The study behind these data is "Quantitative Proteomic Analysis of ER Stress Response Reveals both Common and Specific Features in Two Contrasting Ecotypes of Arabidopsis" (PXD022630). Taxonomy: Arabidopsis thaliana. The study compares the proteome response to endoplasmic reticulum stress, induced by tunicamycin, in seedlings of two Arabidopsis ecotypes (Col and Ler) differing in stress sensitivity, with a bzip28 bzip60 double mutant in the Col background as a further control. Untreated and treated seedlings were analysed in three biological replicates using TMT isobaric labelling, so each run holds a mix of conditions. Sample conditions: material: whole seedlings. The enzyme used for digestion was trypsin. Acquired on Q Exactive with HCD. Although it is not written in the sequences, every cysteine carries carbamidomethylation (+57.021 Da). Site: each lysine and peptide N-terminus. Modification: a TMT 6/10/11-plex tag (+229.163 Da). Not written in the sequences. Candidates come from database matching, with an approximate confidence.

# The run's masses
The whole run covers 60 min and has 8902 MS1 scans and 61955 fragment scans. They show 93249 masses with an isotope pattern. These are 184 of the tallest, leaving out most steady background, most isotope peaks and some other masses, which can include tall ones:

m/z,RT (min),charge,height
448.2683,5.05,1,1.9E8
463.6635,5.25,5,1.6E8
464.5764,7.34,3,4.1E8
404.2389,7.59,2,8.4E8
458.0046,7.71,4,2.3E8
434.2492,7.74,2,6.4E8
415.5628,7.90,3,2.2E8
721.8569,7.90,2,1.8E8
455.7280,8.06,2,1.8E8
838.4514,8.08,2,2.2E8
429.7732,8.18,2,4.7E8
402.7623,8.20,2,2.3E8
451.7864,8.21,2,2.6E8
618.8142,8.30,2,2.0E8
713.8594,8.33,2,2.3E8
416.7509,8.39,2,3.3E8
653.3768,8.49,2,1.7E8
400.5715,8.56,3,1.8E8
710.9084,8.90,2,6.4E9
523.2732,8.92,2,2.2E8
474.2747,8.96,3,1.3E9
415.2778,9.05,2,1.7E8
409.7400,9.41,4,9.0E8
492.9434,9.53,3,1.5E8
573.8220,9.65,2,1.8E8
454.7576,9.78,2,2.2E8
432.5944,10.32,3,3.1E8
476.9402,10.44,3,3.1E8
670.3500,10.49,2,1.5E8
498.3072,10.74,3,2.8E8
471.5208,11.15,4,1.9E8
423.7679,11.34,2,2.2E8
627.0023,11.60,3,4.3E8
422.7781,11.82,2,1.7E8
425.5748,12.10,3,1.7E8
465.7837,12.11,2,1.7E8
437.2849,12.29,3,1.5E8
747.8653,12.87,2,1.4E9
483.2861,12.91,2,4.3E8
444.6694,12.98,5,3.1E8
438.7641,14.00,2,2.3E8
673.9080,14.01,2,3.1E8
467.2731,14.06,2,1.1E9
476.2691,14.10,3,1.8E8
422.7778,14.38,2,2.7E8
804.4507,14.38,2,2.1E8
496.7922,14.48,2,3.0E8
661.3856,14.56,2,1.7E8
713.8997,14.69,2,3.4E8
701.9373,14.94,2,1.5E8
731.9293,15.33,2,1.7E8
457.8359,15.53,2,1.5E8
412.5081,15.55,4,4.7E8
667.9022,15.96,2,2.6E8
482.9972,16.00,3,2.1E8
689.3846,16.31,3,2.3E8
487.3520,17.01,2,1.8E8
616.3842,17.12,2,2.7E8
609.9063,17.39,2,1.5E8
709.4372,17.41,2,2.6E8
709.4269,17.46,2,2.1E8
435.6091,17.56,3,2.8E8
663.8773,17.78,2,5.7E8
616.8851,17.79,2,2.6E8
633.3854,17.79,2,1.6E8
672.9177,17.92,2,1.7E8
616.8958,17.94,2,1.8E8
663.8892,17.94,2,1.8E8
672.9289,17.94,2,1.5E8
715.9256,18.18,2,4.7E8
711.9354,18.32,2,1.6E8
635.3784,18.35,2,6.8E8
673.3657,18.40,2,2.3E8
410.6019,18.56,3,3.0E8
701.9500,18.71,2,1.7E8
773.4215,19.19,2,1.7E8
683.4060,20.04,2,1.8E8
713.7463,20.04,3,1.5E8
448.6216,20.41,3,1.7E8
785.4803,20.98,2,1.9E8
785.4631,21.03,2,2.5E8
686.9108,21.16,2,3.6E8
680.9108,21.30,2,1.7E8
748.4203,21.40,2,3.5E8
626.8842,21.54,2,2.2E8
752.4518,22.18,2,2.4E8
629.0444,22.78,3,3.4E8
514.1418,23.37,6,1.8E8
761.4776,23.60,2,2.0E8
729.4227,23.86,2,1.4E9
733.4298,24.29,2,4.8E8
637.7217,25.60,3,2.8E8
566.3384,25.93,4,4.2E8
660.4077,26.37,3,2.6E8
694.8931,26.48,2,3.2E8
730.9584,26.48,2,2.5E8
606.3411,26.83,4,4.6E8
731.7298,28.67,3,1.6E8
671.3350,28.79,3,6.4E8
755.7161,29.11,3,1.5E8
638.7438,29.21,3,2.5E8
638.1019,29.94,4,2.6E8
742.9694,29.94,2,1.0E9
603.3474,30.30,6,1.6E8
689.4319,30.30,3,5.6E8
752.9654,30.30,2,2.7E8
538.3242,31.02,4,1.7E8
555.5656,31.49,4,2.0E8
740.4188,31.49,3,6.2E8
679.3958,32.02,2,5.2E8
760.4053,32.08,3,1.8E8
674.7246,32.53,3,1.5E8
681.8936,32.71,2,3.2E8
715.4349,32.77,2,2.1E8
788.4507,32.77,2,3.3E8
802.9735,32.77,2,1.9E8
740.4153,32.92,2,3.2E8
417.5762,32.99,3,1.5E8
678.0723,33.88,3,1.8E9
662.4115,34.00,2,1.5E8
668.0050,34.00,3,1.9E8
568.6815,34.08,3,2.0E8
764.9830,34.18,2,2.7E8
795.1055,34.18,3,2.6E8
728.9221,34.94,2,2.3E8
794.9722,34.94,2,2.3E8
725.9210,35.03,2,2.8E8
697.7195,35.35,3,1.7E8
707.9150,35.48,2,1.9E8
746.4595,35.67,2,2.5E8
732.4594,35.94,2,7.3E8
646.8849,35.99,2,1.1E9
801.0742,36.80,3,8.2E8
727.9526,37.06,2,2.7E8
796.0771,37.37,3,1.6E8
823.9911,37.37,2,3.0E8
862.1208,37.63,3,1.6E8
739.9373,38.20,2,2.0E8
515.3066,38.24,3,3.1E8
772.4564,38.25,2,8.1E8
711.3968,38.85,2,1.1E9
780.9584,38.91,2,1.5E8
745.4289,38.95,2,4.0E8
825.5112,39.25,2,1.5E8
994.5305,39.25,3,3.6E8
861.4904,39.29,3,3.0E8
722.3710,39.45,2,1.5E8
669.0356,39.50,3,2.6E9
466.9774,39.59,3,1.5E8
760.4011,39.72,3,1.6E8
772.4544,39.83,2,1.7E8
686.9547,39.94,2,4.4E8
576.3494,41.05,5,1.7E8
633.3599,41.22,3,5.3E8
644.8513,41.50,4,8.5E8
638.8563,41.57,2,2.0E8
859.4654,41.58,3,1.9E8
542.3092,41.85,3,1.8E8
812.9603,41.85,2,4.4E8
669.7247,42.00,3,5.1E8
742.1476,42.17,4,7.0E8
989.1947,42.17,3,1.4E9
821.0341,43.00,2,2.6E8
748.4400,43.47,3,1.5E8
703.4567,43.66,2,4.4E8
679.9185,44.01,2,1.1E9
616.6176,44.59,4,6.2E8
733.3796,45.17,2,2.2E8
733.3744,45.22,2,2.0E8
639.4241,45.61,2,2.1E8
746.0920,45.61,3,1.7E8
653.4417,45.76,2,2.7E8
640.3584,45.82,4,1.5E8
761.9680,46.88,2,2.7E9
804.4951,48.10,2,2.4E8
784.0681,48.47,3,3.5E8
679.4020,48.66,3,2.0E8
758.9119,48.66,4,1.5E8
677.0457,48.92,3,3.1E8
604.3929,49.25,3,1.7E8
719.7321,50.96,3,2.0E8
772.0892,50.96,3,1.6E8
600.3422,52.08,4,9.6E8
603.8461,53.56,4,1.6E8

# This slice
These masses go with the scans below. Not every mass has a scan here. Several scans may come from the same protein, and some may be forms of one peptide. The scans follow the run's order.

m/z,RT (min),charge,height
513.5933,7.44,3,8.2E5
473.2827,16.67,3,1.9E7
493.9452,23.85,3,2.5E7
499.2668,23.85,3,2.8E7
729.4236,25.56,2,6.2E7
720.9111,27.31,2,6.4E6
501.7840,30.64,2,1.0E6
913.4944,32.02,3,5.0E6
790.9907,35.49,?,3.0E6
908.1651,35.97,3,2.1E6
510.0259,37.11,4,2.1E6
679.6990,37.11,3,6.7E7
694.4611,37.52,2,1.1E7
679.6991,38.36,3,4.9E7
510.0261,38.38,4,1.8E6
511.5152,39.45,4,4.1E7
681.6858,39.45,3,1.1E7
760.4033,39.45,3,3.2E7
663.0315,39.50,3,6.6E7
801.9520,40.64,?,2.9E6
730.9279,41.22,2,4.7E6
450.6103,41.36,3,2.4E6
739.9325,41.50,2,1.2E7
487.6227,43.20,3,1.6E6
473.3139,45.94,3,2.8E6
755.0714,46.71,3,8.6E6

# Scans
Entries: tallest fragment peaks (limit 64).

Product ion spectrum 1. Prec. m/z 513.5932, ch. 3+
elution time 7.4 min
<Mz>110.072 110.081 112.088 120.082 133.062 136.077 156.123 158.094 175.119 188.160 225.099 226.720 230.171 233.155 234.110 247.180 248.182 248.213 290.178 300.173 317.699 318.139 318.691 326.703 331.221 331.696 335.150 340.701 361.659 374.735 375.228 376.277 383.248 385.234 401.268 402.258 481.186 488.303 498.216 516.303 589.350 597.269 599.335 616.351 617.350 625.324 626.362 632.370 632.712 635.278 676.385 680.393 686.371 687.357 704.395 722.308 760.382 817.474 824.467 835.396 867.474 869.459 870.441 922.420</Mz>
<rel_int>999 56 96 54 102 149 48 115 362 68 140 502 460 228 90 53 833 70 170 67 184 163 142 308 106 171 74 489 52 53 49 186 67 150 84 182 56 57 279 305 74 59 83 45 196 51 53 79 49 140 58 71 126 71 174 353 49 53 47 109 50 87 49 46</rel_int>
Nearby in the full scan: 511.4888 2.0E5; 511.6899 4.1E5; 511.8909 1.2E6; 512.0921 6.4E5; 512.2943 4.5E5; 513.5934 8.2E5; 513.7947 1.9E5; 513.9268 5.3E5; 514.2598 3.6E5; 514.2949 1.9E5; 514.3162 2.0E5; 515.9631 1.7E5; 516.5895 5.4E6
Proposed sequence: TANTSLSHYCR (0.90)
From: Ribulose bisphosphate carboxylase large chain (rbcL, O03042)
Identified fragments: H immonium (110.072); intact tag (230.171); y1 (175.119); y5 (722.308); b3 (516.303); y3 (498.216); b4 (617.350); b2 (402.258); y4++ (318.139); Y immonium (136.077); y4 (635.278); internal SH (225.099); b5-H2O (686.371); y1-NH3 (158.094); y6 (835.396); b1 (331.221); R-NH3 immonium (112.088); b4-H2O (599.335); y2 (335.150); a4 (589.350); b5-NH3 (687.357); a3 (488.303); y3-NH3 (481.186); b6 (817.474); y5++ (361.659); y7 (922.420)

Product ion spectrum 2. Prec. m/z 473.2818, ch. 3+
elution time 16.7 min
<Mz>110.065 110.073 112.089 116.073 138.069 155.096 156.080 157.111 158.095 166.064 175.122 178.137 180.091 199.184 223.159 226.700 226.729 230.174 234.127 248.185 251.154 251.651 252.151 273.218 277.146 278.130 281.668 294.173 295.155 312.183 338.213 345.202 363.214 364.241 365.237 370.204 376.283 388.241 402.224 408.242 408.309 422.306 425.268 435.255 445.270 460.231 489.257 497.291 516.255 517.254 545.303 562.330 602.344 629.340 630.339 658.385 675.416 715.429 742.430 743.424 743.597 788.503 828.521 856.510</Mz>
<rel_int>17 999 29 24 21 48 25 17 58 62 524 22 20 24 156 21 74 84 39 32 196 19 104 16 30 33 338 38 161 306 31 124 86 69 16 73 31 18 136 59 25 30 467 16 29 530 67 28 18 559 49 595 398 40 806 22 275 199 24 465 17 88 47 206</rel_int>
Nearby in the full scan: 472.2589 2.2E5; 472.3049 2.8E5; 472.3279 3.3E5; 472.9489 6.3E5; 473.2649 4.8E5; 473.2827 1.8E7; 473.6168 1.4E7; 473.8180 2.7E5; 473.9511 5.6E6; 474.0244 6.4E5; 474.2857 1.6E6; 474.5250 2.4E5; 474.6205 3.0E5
Proposed sequence: DN[+0.9840]GLLLHIHR (0.99)
From: Ribulose bisphosphate carboxylase large chain (rbcL, O03042)
Identified fragments: H immonium (110.073); b4 (630.339); y4 (562.330); b3 (517.254); b2 (460.231); y1 (175.122); y3 (425.268); b5 (743.424); a4 (602.344); y4++ (281.668); y2 (312.183); y5 (675.416); b6 (856.510); a5 (715.429); internal LH (251.154); y2-NH3 (295.155); internal LH-CO (223.159); b1 (345.202); y6 (788.503); intact tag (230.174); internal LLH (364.241); a3 (489.257); y3-NH3 (408.242); y1-NH3 (158.095); y4-NH3 (545.303); a6 (828.521); y2-H2O (294.173); y5++ (338.213); R-NH3 immonium (112.089); b7++ (497.291); y5-NH3 (658.385); y1-H2O (157.111)

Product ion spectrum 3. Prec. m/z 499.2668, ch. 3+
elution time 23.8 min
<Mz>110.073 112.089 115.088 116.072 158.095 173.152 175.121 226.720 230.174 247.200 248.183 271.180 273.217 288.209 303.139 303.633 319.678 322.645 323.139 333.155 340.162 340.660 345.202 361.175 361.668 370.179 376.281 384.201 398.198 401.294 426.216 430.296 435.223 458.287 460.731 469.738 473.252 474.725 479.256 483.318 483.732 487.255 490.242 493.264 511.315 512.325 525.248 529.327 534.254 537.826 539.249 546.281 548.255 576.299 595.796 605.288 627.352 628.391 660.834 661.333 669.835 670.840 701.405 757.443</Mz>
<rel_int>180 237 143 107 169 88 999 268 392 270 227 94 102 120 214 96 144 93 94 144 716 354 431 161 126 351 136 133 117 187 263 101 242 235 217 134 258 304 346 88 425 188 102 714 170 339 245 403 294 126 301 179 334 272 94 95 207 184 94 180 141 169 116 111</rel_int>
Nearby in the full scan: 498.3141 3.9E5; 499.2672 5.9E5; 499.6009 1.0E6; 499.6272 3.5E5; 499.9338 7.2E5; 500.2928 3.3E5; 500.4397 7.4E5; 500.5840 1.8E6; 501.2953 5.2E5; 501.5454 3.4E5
Proposed sequence: DLAVEGNEIIR plus a calcium ion in place of two protons (+37.947 Da), site not determined (0.90)
From: Ribulose bisphosphate carboxylase large chain (rbcL, O03042)
Identified fragments: y1 (175.121); precursor-H2O+++ (493.264); b1 (345.202); b3 (529.327); intact tag (230.174); y4-H2O (512.325); y10++ (576.299); R-NH3 immonium (112.089); b2 (458.287); y5-NH3 (627.352); y3 (401.294); b4 (628.391); b3-H2O (511.315); y1-NH3 (158.095); y2 (288.209); y6 (701.405); a2 (430.296); y2-NH3 (271.180)

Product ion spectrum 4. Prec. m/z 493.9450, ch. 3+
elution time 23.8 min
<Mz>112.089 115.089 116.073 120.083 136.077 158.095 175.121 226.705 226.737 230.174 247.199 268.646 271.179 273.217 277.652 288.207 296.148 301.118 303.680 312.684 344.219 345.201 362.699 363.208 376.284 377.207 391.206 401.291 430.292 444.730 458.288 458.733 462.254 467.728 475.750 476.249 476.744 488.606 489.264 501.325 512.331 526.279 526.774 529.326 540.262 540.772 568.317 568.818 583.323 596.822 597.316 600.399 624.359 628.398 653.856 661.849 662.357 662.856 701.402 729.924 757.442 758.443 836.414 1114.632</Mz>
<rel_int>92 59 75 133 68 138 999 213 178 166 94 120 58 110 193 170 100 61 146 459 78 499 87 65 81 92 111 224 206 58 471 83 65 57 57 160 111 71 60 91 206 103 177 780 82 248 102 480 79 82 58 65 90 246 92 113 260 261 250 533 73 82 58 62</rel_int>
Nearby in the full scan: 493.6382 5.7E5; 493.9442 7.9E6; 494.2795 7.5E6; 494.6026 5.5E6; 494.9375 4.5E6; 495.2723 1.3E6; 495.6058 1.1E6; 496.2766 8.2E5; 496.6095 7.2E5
Compared with scan 3, the neutral mass is about 15.97 Da lighter. Recurring here: scan 3's b1, b2, b3, b4, y1, y2, y3 and y6. Shifted by that mass, divided by the ion's charge: that scan's y10++ to 568.317.
Proposed sequence: DLAVEGNEIIR, carrying a sodium ion in place of a proton (+21.982 Da) at an undetermined site (0.90)
From: Ribulose bisphosphate carboxylase large chain (rbcL, O03042)
Identified fragments: y1 (175.121); b3 (529.326); b1 (345.201); b2 (458.288); y6 (701.402); b4 (628.398); y3 (401.291); a2 (430.292); y4-H2O (512.331); y2 (288.207); intact tag (230.174); y8++ (476.249); y1-NH3 (158.095); y8++ iso1 (476.744); y10++ (568.317); R-NH3 immonium (112.089); a3 (501.325); a4 (600.399); internal GNE (301.118); y2-NH3 (271.179)

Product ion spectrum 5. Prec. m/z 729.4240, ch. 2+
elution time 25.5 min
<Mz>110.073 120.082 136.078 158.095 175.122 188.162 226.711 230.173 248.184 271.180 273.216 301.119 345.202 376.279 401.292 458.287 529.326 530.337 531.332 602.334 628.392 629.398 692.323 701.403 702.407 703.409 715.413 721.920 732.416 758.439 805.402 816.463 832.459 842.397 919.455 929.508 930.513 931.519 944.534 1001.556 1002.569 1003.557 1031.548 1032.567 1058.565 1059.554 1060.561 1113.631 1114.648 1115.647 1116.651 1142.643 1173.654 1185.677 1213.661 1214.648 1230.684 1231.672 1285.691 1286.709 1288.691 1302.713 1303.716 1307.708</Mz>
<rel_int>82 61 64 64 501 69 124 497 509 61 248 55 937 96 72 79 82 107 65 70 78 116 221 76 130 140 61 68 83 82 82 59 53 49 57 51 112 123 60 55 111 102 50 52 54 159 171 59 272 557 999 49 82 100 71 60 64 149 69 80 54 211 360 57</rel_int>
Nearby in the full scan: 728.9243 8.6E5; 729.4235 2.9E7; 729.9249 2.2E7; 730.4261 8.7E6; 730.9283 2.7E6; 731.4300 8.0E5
Compared with scan 4, the neutral mass is about 21.98 Da lighter. The peaks in common include scan 4's b1, b2, b3, b4, y1, y3 and y6.
Proposed sequence: DLAVEGNEIIR (0.99)
From: Ribulose bisphosphate carboxylase large chain (rbcL, O03042)
Identified fragments: b1 (345.202); y1 (175.122); intact tag (230.173); y4 (530.337); b3 (529.326); b2 (458.287); b4 (628.392); y6 (701.403); y3 (401.292); y4 iso1 (531.332); y1-NH3 (158.095); y2-NH3 (271.180); y10 (1113.631); internal EGN (301.119); y8 (929.508)

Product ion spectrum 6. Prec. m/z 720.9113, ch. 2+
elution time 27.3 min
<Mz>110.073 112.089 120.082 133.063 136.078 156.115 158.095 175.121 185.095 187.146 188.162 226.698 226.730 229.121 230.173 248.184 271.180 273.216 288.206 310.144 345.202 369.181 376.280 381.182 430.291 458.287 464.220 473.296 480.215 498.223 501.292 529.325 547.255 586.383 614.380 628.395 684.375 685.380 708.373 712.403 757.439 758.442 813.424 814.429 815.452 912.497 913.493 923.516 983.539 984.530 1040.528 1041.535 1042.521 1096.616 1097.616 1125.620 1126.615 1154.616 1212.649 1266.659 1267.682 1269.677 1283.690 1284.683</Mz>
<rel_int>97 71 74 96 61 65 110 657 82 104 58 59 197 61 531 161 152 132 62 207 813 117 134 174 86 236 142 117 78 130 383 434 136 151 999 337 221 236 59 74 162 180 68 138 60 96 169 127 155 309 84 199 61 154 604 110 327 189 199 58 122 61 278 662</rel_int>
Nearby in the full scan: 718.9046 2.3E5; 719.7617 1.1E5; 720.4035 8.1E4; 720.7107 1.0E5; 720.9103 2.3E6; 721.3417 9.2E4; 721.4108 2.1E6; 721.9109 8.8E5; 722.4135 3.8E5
Against scan 5, this peptide measures about 17.03 Da lighter. Recurring here: scan 5's b1, b2, b3, b4 and y1. Moved by the same mass: that scan's y6 to 684.375, y8 to 912.497, y10 to 1096.616.
Proposed sequence: DLAVEGN[-17.0265]EIIR (0.70)
From: Ribulose bisphosphate carboxylase large chain (rbcL, O03042), if the peptide is right
Identified fragments: b1 (345.202); y1 (175.121); intact tag (230.173); b3 (529.325); b4 (628.395); b2 (458.287); y6 (684.375); b5 (757.439); y9 (983.539); y10 (1096.616); y2-NH3 (271.180); y1-NH3 (158.095); y8 (912.497); a2 (430.291); b8 (1040.528); precursor-NH3++ (712.403); R-NH3 immonium (112.089); y7 (813.424); y2 (288.206)

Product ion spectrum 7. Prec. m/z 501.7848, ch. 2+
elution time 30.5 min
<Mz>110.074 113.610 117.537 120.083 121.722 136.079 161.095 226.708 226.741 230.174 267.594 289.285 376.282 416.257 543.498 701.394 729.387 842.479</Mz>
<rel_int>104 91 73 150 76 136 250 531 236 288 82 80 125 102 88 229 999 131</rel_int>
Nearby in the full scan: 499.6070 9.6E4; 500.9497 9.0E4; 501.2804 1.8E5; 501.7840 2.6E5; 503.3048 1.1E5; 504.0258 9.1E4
Proposed sequence: WSPELAA (0.98)
From: Ribulose bisphosphate carboxylase large chain (rbcL, O03042)
Identified fragments: b4 (729.387); intact tag (230.174); y2 (161.095); b5 (842.479); b1 (416.257)

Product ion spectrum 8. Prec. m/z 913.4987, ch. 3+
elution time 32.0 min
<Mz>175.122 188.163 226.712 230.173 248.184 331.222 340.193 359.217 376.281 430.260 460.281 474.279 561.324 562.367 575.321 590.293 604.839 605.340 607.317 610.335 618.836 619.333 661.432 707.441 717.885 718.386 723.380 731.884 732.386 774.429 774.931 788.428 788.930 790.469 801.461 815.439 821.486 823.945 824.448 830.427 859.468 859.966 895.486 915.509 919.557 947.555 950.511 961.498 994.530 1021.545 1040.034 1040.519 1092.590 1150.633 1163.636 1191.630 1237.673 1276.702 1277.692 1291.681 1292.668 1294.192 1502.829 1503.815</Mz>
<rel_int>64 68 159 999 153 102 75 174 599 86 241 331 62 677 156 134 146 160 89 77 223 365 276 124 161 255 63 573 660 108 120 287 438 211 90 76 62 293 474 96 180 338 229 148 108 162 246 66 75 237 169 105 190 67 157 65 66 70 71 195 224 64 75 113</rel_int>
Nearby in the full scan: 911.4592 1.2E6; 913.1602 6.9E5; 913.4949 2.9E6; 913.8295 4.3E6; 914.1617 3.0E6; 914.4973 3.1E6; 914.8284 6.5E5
Proposed sequence: EACKW[+15.9949]SPELAAACEVWK (0.90)
From: Ribulose bisphosphate carboxylase large chain (rbcL, O03042)
Identified fragments: intact tag (230.173); y2 (562.367); b8++ iso1 (732.386); y1 (376.281); b8++ (731.884); b10++ iso1 (824.448); b9++ iso1 (788.930); b11++ iso1 (859.966); b4++ (474.279); b10++ (823.945); b9++ (788.428); y3 (661.432); y5 (950.511); y6 (1021.545); b6++ (618.836); y4 (790.469); y7 (1092.590); b11++ (859.468); b1 (359.217); b4 (947.555); y8 (1163.636); b5++ (575.321); b3 (590.293); y11 iso1 (1503.815); a4 (919.557); y3++ (331.222); b2 (430.260); b6-NH3++ (610.335); b10-NH3++ (815.439); y11 (1502.829); internal PEL (340.193); y9 iso1 (1277.692); y9 (1276.702); b8-NH3++ (723.380)

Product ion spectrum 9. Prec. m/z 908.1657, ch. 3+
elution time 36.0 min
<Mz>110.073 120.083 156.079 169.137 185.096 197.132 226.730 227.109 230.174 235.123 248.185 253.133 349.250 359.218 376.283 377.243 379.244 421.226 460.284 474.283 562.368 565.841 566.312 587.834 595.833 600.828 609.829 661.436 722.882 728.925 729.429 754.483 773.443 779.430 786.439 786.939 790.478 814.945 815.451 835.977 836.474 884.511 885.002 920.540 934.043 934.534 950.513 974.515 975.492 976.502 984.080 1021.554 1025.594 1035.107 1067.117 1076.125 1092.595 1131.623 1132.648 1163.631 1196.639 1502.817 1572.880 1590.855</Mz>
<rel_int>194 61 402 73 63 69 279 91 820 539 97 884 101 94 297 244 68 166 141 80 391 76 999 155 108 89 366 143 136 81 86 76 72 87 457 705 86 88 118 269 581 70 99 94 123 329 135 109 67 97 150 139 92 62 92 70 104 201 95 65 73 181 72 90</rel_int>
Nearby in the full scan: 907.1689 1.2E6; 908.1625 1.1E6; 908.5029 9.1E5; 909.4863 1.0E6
Against scan 8, this peptide measures about 16.00 Da lighter. Shared peaks include that scan's y2, y3, y4, y5, y6, y7, y8 and y11.
Proposed sequence: EACKWSPELAAACEVWK (0.99)
From: Ribulose bisphosphate carboxylase large chain (rbcL, O03042)
Identified fragments: intact tag (230.174); y2 (562.368); y1 (376.283); y11 (1502.817); y3 (661.436); y6 (1021.554); y5 (950.513); y7 (1092.595); b1 (359.218); y14++ (1067.117); y4 (790.478); b4++ (474.283); y8 (1163.631)

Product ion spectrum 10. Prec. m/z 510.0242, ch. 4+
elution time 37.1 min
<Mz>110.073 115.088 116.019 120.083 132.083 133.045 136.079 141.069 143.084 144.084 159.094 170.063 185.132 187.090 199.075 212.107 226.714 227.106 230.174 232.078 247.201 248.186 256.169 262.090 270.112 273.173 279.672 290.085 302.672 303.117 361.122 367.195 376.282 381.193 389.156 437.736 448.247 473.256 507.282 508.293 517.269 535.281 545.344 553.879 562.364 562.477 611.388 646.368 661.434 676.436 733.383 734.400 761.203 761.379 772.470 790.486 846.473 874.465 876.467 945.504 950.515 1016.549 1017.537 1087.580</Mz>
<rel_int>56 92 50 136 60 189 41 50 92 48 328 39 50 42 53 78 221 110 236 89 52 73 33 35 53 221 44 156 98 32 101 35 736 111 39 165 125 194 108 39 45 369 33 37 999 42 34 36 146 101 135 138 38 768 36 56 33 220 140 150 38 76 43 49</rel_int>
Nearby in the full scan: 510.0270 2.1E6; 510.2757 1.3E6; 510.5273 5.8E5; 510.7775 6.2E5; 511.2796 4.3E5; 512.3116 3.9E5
Relative to scan 9, the neutral mass is about 685.41 Da lighter. The peaks in common include scan 9's y1, y2, y3, y4 and y5.
Proposed sequence: W[+31.9898]SPELAAACEVWK (0.90)
From: Ribulose bisphosphate carboxylase large chain (rbcL, O03042)
Identified fragments: y2 (562.364); b4 (761.379); y1 (376.282); b2 (535.281); W immonium (159.094); intact tag (230.174); y2-NH3++ (273.173); b5 (874.465); C(cam) immonium (133.045); internal CE (290.085); b6 (945.504); y3 (661.434); a4 (733.383); b1 (448.247); internal PE (227.106); a2 (507.282); internal ACE (361.122); internal AA-CO (115.088); internal AA (143.084); internal AC (232.078); b7 (1016.549); y4 (790.486); internal LA (185.132); b8 (1087.580); b2-H2O (517.269); b7 iso1 (1017.537); a2 iso1 (508.293); internal CEV (389.156); y5 (950.515); y4-H2O (772.470); internal CE-CO (262.090); internal LAA (256.169); a5 (846.473); y2-NH3 (545.344); internal AAC (303.117)

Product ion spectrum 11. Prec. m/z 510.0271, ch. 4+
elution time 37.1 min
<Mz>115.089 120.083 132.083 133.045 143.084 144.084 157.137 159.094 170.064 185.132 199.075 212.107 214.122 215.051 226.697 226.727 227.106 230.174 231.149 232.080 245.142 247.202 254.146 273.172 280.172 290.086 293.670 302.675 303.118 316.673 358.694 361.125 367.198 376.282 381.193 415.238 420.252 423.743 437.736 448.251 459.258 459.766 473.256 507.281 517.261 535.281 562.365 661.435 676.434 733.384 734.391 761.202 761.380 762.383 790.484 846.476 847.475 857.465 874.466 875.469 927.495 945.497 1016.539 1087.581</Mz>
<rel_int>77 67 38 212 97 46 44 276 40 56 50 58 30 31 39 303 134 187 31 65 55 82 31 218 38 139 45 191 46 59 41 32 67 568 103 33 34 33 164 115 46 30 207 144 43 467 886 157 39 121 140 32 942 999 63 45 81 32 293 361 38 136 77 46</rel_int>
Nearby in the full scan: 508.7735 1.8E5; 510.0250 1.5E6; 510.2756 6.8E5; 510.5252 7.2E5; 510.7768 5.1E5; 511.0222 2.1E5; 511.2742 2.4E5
Same precursor as scan 10 and at about the same time. Recurring here: that scan's b5, b6, b7, b8, y1, y2, y3 and y4.
Proposed sequence: W[+31.9898]SPELAAACEVWK (0.90)
From: Ribulose bisphosphate carboxylase large chain (rbcL, O03042)
Identified fragments: b4 (761.380); y2 (562.365); y1 (376.282); b2 (535.281); b5 (874.466); W immonium (159.094); y2-NH3++ (273.172); C(cam) immonium (133.045); intact tag (230.174); y3 (661.435); a2 (507.281); internal CE (290.086); b6 (945.497); internal PE (227.106); a4 (733.384); b1 (448.251); internal AA (143.084); internal AA-CO (115.089); b7 (1016.539); internal AC (232.080); y4 (790.484); internal LA (185.132); internal AAC (303.118); b8 (1087.581); a5 (846.476); internal LA-CO (157.137); b6-H2O (927.495); a1 (420.252); internal ACE (361.125); internal AAA (214.122)

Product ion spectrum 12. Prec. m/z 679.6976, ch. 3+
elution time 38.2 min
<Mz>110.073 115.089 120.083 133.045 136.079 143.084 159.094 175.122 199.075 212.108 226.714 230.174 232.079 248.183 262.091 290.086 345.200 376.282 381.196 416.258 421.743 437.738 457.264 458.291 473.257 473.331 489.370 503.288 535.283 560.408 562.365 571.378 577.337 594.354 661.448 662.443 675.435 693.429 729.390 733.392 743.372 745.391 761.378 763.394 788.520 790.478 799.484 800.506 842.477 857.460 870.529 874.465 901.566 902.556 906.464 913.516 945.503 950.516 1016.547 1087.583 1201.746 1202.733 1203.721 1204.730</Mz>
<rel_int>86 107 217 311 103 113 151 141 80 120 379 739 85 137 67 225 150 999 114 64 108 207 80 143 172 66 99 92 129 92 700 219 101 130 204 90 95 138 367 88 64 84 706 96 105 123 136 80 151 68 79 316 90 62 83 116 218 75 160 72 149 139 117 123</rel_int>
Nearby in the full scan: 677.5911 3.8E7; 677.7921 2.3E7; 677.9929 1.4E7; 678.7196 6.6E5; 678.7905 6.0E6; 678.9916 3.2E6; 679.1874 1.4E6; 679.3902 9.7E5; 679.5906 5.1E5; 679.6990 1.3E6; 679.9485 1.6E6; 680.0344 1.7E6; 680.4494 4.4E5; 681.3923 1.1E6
The same neutral mass as scan 10, at another charge. The peaks in common include that scan's b5, b6, b7, b8, y1, y2, y4 and y5.
Proposed sequence: W[+31.9898]SPELAAACEVWK (0.60)
From: Ribulose bisphosphate carboxylase large chain (rbcL, O03042), if the peptide is right
Identified fragments: y1 (376.282); intact tag (230.174); b4 (761.378); y2 (562.365); b5 (874.465); C(cam) immonium (133.045); b6 (945.503); b7 (1016.547); W immonium (159.094); b2 (535.283); y4 (790.478); a4 (733.392); y5 (950.516); b8 (1087.583); b4-H2O (743.372)

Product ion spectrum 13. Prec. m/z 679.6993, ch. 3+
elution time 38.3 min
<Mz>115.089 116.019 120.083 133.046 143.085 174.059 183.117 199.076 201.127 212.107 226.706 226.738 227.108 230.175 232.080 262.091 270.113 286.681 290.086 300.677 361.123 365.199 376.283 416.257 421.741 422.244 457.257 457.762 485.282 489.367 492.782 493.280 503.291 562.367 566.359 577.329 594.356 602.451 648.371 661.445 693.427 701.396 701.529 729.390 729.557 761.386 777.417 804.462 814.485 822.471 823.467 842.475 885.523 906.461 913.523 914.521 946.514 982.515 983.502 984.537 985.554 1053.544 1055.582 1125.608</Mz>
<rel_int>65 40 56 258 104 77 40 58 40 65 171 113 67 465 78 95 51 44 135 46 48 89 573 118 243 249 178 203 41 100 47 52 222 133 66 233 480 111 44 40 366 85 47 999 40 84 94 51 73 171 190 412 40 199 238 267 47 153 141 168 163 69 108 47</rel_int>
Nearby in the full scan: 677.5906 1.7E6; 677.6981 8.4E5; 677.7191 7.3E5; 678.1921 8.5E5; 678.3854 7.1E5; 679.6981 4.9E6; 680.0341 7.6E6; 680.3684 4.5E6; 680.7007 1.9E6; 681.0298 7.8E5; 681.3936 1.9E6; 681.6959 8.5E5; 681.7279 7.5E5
Relative to scan 7, the neutral mass is about 1034.52 Da heavier. Recurring here: scan 7's b1, b4 and b5.
Proposed sequence: WSPELAAACEVW[+31.9898]K (0.90)
From: Ribulose bisphosphate carboxylase large chain (rbcL, O03042)
Identified fragments: b4 (729.390); y1 (376.283); y2 (594.356); intact tag (230.175); b5 (842.475); y3 (693.427); b6 iso1 (914.521); C(cam) immonium (133.046); b6 (913.523); y2-NH3 (577.329); b2 (503.291); y4 (822.471); internal CE (290.086); b1 (416.257); b8 (1055.582); internal AA (143.085); internal CE-CO (262.091); a4 (701.396); internal AC (232.080); a5 (814.485); y6 (1053.544); internal PE (227.108); internal AA-CO (115.089); y4-H2O (804.462); internal ACE (361.123); b2-H2O (485.282); a6 (885.523)

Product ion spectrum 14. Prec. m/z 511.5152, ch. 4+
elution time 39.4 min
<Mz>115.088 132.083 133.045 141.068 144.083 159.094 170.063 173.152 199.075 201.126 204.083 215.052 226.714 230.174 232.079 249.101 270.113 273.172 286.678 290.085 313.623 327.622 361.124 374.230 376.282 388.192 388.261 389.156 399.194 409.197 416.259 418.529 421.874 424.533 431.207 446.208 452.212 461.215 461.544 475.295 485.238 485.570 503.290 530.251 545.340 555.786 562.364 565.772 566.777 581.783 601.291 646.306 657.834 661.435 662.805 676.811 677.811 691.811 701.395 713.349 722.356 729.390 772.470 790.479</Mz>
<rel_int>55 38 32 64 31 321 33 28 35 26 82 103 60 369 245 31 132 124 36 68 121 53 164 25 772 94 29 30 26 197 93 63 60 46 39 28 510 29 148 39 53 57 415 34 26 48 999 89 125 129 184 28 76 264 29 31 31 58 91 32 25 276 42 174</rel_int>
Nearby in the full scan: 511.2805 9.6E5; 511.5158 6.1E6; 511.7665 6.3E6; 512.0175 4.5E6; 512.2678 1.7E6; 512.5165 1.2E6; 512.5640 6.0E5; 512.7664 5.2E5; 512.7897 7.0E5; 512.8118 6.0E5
Compared with scan 11, the neutral mass is about 5.95 Da heavier. Recurring here: that scan's y1, y2 and y3.
Proposed sequence: WSPELAAACEVWK + a calcium ion in place of two protons (+37.947 Da) (site open) (0.90)
From: Ribulose bisphosphate carboxylase large chain (rbcL, O03042)
Identified fragments: y2 (562.364); y1 (376.282); b2 (503.290); intact tag (230.174); W immonium (159.094); b4 (729.390); y3 (661.435); internal AC (232.079); y8++ (601.291); y2-NH3++ (273.172); b1 (416.259); a4 (701.395); y7++ (565.772); internal AC-CO (204.083); y9++ (657.834); a2 (475.295); y6++ (530.251); C(cam) immonium (133.045); y10-H2O++ (713.349); a1 (388.261); y2-NH3 (545.340); y10++ (722.356)

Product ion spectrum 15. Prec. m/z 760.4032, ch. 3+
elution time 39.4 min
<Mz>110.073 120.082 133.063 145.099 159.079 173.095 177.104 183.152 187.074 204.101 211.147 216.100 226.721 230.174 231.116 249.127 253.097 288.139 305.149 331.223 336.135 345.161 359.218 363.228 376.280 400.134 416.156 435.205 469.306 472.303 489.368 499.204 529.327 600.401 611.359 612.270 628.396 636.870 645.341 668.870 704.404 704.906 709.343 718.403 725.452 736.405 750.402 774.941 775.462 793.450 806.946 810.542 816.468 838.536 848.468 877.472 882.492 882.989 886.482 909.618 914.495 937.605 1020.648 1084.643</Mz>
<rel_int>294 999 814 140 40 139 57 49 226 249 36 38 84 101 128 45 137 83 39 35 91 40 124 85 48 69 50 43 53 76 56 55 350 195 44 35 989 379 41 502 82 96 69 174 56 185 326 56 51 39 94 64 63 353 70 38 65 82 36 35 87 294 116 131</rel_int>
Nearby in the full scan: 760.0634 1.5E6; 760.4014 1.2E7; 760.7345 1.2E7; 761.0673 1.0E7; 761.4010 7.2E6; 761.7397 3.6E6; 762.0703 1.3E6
Proposed sequence: ELGVPIVM[+15.9949]HDYLTGGFTAN (0.99)
From: Ribulose bisphosphate carboxylase large chain (rbcL, O03042)
Identified fragments: F immonium (120.082); b4 (628.396); y1 (133.063); b10++ (668.870); b6 (838.536); b3 (529.327); b11++ (750.402); H immonium (110.073); b7 (937.605); y2 (204.101); y2-NH3 (187.074); a4 (600.401); internal TA-CO (145.099); internal TA (173.095); internal HD (253.097); b8 (1084.643); internal FT-H2O (231.116); b1 (359.218); b8-CH4SO (1020.648); intact tag (230.174); b12++ (806.946); b15++ (914.495); b2 (472.303); b13-H2O++ (848.468); internal M[+15.9949]HD (400.134); internal PIVM[+15.9949]HD (709.343); a6 (810.542); b5 (725.452); internal VM[+15.9949]HD (499.204); internal HDY (416.156); internal PI-CO (183.152); internal FT (249.127); b9++ (611.359); internal TG (159.079); y3 (305.149); internal TGG (216.100); internal PI (211.147); a7 (909.618); a1 (331.223)

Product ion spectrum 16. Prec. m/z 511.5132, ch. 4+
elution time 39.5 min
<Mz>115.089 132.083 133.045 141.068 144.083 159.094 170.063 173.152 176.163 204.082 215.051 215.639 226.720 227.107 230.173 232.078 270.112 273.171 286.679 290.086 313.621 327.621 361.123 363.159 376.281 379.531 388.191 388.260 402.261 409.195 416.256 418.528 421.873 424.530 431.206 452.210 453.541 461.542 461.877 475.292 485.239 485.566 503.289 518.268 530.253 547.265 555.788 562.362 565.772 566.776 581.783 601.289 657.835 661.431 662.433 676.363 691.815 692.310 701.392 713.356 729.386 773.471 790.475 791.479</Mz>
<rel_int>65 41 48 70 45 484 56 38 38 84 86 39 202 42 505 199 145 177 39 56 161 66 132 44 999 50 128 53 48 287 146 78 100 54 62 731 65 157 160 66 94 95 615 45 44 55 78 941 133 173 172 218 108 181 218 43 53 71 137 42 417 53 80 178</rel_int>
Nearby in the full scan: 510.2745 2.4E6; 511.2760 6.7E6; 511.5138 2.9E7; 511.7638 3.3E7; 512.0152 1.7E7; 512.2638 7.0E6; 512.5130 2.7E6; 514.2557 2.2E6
The same precursor as scan 14 and at about the same time. The peaks in common include that scan's b4, y1, y2, y3, y6++, y7++, y8++ and y9++.
Proposed sequence: WSPELAAACEVWK + a calcium ion in place of two protons (+37.947 Da) (site open) (0.90)
From: Ribulose bisphosphate carboxylase large chain (rbcL, O03042)
Identified fragments: y1 (376.281); y2 (562.362); b2 (503.289); intact tag (230.173); W immonium (159.094); b4 (729.386); y8++ (601.289); internal AC (232.078); y3 (661.431); y2-NH3++ (273.171); b1 (416.256); a4 (701.392); y7++ (565.772); y9++ (657.835); internal AC-CO (204.082); a2 (475.292); a1 (388.260); C(cam) immonium (133.045); y6++ (530.253); y10-H2O++ (713.356); internal PE (227.107)

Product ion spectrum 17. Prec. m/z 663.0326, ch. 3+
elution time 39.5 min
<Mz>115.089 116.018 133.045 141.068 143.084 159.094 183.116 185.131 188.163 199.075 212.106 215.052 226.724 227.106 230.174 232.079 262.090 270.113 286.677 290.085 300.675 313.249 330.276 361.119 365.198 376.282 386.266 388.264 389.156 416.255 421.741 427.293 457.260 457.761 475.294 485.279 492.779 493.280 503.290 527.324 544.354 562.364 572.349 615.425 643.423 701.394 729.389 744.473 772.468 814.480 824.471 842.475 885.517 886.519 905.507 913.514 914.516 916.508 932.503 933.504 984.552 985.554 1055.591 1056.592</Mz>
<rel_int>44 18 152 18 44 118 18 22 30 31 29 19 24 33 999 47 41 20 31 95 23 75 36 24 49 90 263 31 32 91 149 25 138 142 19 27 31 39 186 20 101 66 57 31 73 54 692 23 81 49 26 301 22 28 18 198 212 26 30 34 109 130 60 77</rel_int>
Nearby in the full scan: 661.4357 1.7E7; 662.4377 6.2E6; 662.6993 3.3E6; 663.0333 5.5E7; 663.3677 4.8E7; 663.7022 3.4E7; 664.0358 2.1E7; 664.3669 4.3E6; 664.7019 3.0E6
Proposed sequence: WSPELAAACE[-18.0106]VWK (0.45)
From: Ribulose bisphosphate carboxylase large chain (rbcL, O03042), if the peptide is right
Identified fragments: intact tag (230.174); b4 (729.389); b5 (842.475); b6 iso1 (914.516); b6 (913.514); b2 (503.290); C(cam) immonium (133.045); b7 iso1 (985.554); W immonium (159.094); b7 (984.552); y2-H2O (544.354); b1 (416.255); y1 (376.282); y4 (772.468); b8 iso1 (1056.592); y3-H2O (643.423); y2 (562.364); b8 (1055.591); a3 (572.349); a4 (701.394); a5 (814.480); y5 iso1 (933.504); a1 (388.264); y5 (932.503); b2-H2O (485.279); b5-H2O (824.471); a6 (885.517); a2 (475.294)

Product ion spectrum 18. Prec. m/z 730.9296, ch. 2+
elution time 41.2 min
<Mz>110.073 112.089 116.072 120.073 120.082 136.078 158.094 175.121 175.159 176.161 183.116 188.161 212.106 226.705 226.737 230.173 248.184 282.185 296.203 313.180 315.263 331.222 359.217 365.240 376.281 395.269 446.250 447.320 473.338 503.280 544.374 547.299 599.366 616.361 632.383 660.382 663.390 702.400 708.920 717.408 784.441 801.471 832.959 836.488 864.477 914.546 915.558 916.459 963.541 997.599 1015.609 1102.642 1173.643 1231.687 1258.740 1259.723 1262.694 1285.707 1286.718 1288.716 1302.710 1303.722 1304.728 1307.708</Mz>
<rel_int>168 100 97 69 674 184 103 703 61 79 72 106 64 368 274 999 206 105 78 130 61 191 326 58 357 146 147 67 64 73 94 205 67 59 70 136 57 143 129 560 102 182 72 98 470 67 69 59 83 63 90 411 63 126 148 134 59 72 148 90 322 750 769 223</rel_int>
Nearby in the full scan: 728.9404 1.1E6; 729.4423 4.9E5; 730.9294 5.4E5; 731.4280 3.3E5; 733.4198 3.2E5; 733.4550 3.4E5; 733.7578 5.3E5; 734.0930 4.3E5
Proposed sequence: ESTLGFVD[-18.0106]LLR (0.85)
From: Ribulose bisphosphate carboxylase large chain (rbcL, O03042)
Identified fragments: intact tag (230.173); y1 (175.121); F immonium (120.082); b5 (717.408); b6 (864.477); y10 (1102.642); b1 (359.217); b3 (547.299); a1 (331.222); y7 (801.471); a10 (1258.740); b10 (1286.718); b2 (446.250); b4 (660.382); a10 iso1 (1259.723); y1-NH3 (158.094); y7-NH3 (784.441); R-NH3 immonium (112.089); a6 (836.488); y9 (1015.609); b7 (963.541); a4 (632.383); y8 iso1 (915.558); y8 (914.546); y9-H2O (997.599); b9 (1173.643)

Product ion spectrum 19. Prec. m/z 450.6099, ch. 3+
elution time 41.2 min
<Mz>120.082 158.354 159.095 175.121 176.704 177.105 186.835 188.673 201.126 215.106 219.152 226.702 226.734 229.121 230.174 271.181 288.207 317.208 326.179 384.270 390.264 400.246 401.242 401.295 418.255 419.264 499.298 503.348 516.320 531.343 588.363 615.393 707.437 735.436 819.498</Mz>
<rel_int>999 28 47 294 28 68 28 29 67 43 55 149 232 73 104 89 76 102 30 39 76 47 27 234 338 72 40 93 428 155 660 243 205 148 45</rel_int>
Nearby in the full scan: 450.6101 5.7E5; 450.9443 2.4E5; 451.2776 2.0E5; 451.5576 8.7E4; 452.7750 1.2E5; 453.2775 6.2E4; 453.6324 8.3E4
Proposed sequence: STLGFVDLLR (0.99)
From: Ribulose bisphosphate carboxylase large chain (rbcL, O03042)
Identified fragments: F immonium (120.082); b4 (588.363); y4 (516.320); b2 (418.255); y1 (175.121); y5 (615.393); y3 (401.295); a5 (707.437); b3 (531.343); b5 (735.436); intact tag (230.174); b1 (317.208); a3 (503.348); y2-NH3 (271.181); y2 (288.207); a2 (390.264); internal DL (229.121); b2 iso1 (419.264); internal DL-CO (201.126); b2-H2O (400.246); y7 (819.498); internal VD (215.106); y4-NH3 (499.298); y3-NH3 (384.270); y7-H2O++ (401.242)

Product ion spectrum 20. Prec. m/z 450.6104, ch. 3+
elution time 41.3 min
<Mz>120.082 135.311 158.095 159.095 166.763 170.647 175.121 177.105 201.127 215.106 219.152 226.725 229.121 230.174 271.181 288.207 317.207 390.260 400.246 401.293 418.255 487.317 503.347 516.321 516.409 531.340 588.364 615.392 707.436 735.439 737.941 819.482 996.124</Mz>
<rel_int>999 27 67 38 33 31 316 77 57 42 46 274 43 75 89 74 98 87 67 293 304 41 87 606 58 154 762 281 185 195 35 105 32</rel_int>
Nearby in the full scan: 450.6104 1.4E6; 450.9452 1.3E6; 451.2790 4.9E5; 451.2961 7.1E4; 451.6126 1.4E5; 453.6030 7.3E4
The same precursor as scan 19 and at about the same time. Recurring here: that scan's b4, b5, y1, y2, y3, y4, y5 and y7.
Proposed sequence: STLGFVDLLR (0.99)
From: Ribulose bisphosphate carboxylase large chain (rbcL, O03042)
Identified fragments: F immonium (120.082); b4 (588.364); y4 (516.321); y1 (175.121); b2 (418.255); y3 (401.293); y5 (615.392); b5 (735.439); a5 (707.436); b3 (531.340); y7 (819.482); b1 (317.207); y2-NH3 (271.181); a3 (503.347); a2 (390.260); intact tag (230.174); y2 (288.207); b2-H2O (400.246); y1-NH3 (158.095); internal DL-CO (201.127); internal DL (229.121); internal VD (215.106)

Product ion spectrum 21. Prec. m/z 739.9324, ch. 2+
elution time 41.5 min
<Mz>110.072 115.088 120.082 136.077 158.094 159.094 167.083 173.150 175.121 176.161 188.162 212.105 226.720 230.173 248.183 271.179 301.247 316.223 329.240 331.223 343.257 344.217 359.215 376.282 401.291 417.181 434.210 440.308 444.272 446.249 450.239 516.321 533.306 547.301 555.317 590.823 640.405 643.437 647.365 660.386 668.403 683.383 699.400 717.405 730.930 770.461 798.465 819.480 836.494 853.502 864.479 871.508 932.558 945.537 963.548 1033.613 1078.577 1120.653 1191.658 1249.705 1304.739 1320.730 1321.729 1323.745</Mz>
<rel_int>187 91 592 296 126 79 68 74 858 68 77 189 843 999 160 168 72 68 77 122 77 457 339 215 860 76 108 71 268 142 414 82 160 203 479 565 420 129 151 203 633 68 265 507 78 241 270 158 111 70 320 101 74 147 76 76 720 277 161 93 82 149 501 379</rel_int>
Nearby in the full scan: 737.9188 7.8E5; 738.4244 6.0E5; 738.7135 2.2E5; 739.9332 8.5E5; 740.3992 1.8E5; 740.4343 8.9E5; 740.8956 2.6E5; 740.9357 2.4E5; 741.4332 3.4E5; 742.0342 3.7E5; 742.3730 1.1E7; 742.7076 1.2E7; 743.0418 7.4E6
Against scan 18, the neutral mass is about 18.01 Da heavier. Shared peaks include that scan's b1, b2, b3, b4, b5, b6, b7 and y1. Shifted by that mass: scan 18's b9 to 1191.658, b10 to 1304.739, y7 to 819.480, y8 to 932.558, y9 to 1033.613.
Proposed sequence: ESTLGFVDLLR (0.99)
From: Ribulose bisphosphate carboxylase large chain (rbcL, O03042)
Identified fragments: intact tag (230.173); y3 (401.291); y1 (175.121); b8 (1078.577); F immonium (120.082); b5 (717.405); b1 (359.215); b6 (864.479); y10 (1120.653); b5-H2O (699.400); b4 (660.386); b3 (547.301); y2-NH3 (271.179); b9 (1191.658); y7 (819.480); b7-H2O (945.537); b2 (446.249); y1-NH3 (158.094); a1 (331.223); y4 (516.321); b10 (1304.739); precursor-H2O++ (730.930); b7 (963.548); y9 (1033.613); y8 (932.558)

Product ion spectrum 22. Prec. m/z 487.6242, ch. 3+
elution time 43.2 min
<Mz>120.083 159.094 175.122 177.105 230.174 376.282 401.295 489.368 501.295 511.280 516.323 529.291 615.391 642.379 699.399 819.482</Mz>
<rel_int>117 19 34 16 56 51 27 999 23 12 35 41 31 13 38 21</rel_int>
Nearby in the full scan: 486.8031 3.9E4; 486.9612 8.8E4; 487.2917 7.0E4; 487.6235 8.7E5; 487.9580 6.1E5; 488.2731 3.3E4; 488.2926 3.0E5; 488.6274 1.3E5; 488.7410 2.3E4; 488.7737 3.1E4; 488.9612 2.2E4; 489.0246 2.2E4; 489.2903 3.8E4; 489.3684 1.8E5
Proposed sequence: EST[-18.0106]LGFVDLLR (0.45); ES[-18.0106]TLGFVDLLR (0.25); E[-18.0106]STLGFVDLLR (0.20)
Too few site-determining ions to place the modification firmly.
From: Ribulose bisphosphate carboxylase large chain (rbcL, O03042)
Identified fragments (best match): F immonium (120.083); intact tag (230.174); b3 (529.291); b5 (699.399); y4 (516.323); y1 (175.122); y5 (615.391); y3 (401.295); a3 (501.295); y7 (819.482); b4 (642.379); b3-H2O (511.280)

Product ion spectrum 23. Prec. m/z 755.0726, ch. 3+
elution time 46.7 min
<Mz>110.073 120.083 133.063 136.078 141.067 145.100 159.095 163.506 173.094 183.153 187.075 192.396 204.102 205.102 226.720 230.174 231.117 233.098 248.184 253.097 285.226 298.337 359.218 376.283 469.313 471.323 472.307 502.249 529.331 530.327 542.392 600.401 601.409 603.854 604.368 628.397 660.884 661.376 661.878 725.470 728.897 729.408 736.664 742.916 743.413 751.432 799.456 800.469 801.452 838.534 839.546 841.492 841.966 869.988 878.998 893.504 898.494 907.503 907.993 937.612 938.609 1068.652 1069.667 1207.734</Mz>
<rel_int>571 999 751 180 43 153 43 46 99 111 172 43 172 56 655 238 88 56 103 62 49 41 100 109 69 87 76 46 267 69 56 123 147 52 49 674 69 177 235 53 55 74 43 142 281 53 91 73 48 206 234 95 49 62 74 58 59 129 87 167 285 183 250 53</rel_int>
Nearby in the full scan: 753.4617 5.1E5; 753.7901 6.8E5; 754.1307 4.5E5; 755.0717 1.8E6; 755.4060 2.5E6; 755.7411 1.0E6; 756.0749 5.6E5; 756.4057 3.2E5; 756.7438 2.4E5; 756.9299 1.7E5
Relative to scan 15, this peptide measures about 15.99 Da lighter. Recurring here: scan 15's b1, b2, b3, b4, b6, b7, y1 and y2. Moved by the same mass, divided by the ion's charge: scan 15's b8 to 1068.652, b10++ to 660.884.
Proposed sequence: ELGVPIVMHDYLTGGFTAN (0.99)
From: Ribulose bisphosphate carboxylase large chain (rbcL, O03042)
Identified fragments: F immonium (120.083); y1 (133.063); b4 (628.397); H immonium (110.073); b3 (529.331); intact tag (230.174); b6 (838.534); b8 (1068.652); Y immonium (136.078); y2 (204.102); y2-NH3 (187.075); b7 (937.612); internal TA-CO (145.100); a4 (600.401); b1 (359.218); internal TA (173.094); internal VM (231.117); b2 (472.307); b10++ (660.884); b3 iso1 (530.327); internal HD (253.097); internal GF (205.102)

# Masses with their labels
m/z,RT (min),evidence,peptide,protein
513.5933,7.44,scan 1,TANTSLSHYCR,rbcL
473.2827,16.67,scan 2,DN[+0.9840]GLLLHIHR,rbcL
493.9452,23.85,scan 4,"DLAVEGNEIIR plus a sodium ion in place of a proton (+21.982 Da), site not determined",rbcL
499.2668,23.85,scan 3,DLAVEGNEIIR + a calcium ion in place of two protons (+37.947 Da) (site open),rbcL
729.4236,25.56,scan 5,DLAVEGNEIIR,rbcL
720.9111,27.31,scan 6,DLAVEGN[-17.0265]EIIR (uncertain),"rbcL, if the peptide is right"
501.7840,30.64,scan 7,WSPELAA,rbcL
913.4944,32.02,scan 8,EACKW[+15.9949]SPELAAACEVWK,rbcL
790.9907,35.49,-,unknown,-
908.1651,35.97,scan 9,EACKWSPELAAACEVWK,rbcL
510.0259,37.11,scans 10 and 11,W[+31.9898]SPELAAACEVWK,rbcL
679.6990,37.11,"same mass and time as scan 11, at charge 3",W[+31.9898]SPELAAACEVWK,rbcL
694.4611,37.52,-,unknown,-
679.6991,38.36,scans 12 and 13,WSPELAAACEVW[+31.9898]K,rbcL
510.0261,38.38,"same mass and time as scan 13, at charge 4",WSPELAAACEVW[+31.9898]K,rbcL
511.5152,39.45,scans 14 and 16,"WSPELAAACEVWK plus a calcium ion in place of two protons (+37.947 Da), site not determined",rbcL
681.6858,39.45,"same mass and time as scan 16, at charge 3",WSPELAAACEVWK with a calcium ion in place of two protons (+37.947 Da); the site is not settled,rbcL
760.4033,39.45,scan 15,ELGVPIVM[+15.9949]HDYLTGGFTAN,rbcL
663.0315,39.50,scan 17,WSPELAAACE[-18.0106]VWK (only a guess),"rbcL, if the peptide is right"
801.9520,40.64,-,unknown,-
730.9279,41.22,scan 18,ESTLGFVD[-18.0106]LLR,rbcL
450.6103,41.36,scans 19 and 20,STLGFVDLLR,rbcL
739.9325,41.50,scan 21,ESTLGFVDLLR,rbcL
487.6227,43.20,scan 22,EST[-18.0106]LGFVDLLR (site uncertain),rbcL
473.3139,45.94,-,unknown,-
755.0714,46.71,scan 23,ELGVPIVMHDYLTGGFTAN,rbcL

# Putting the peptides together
- Scans 1, 2, 3, 4, 5, 7, 8, 9, 10, 11, 13, 14, 15, 16, 18, 19, 20, 21, 22 and 23: 9 peptides of Ribulose bisphosphate carboxylase large chain (rbcL, O03042). These scans cover residues 259-295, 340-350 and 436-463 of its 479 residues. Scans 6, 12 and 17 may belong here too.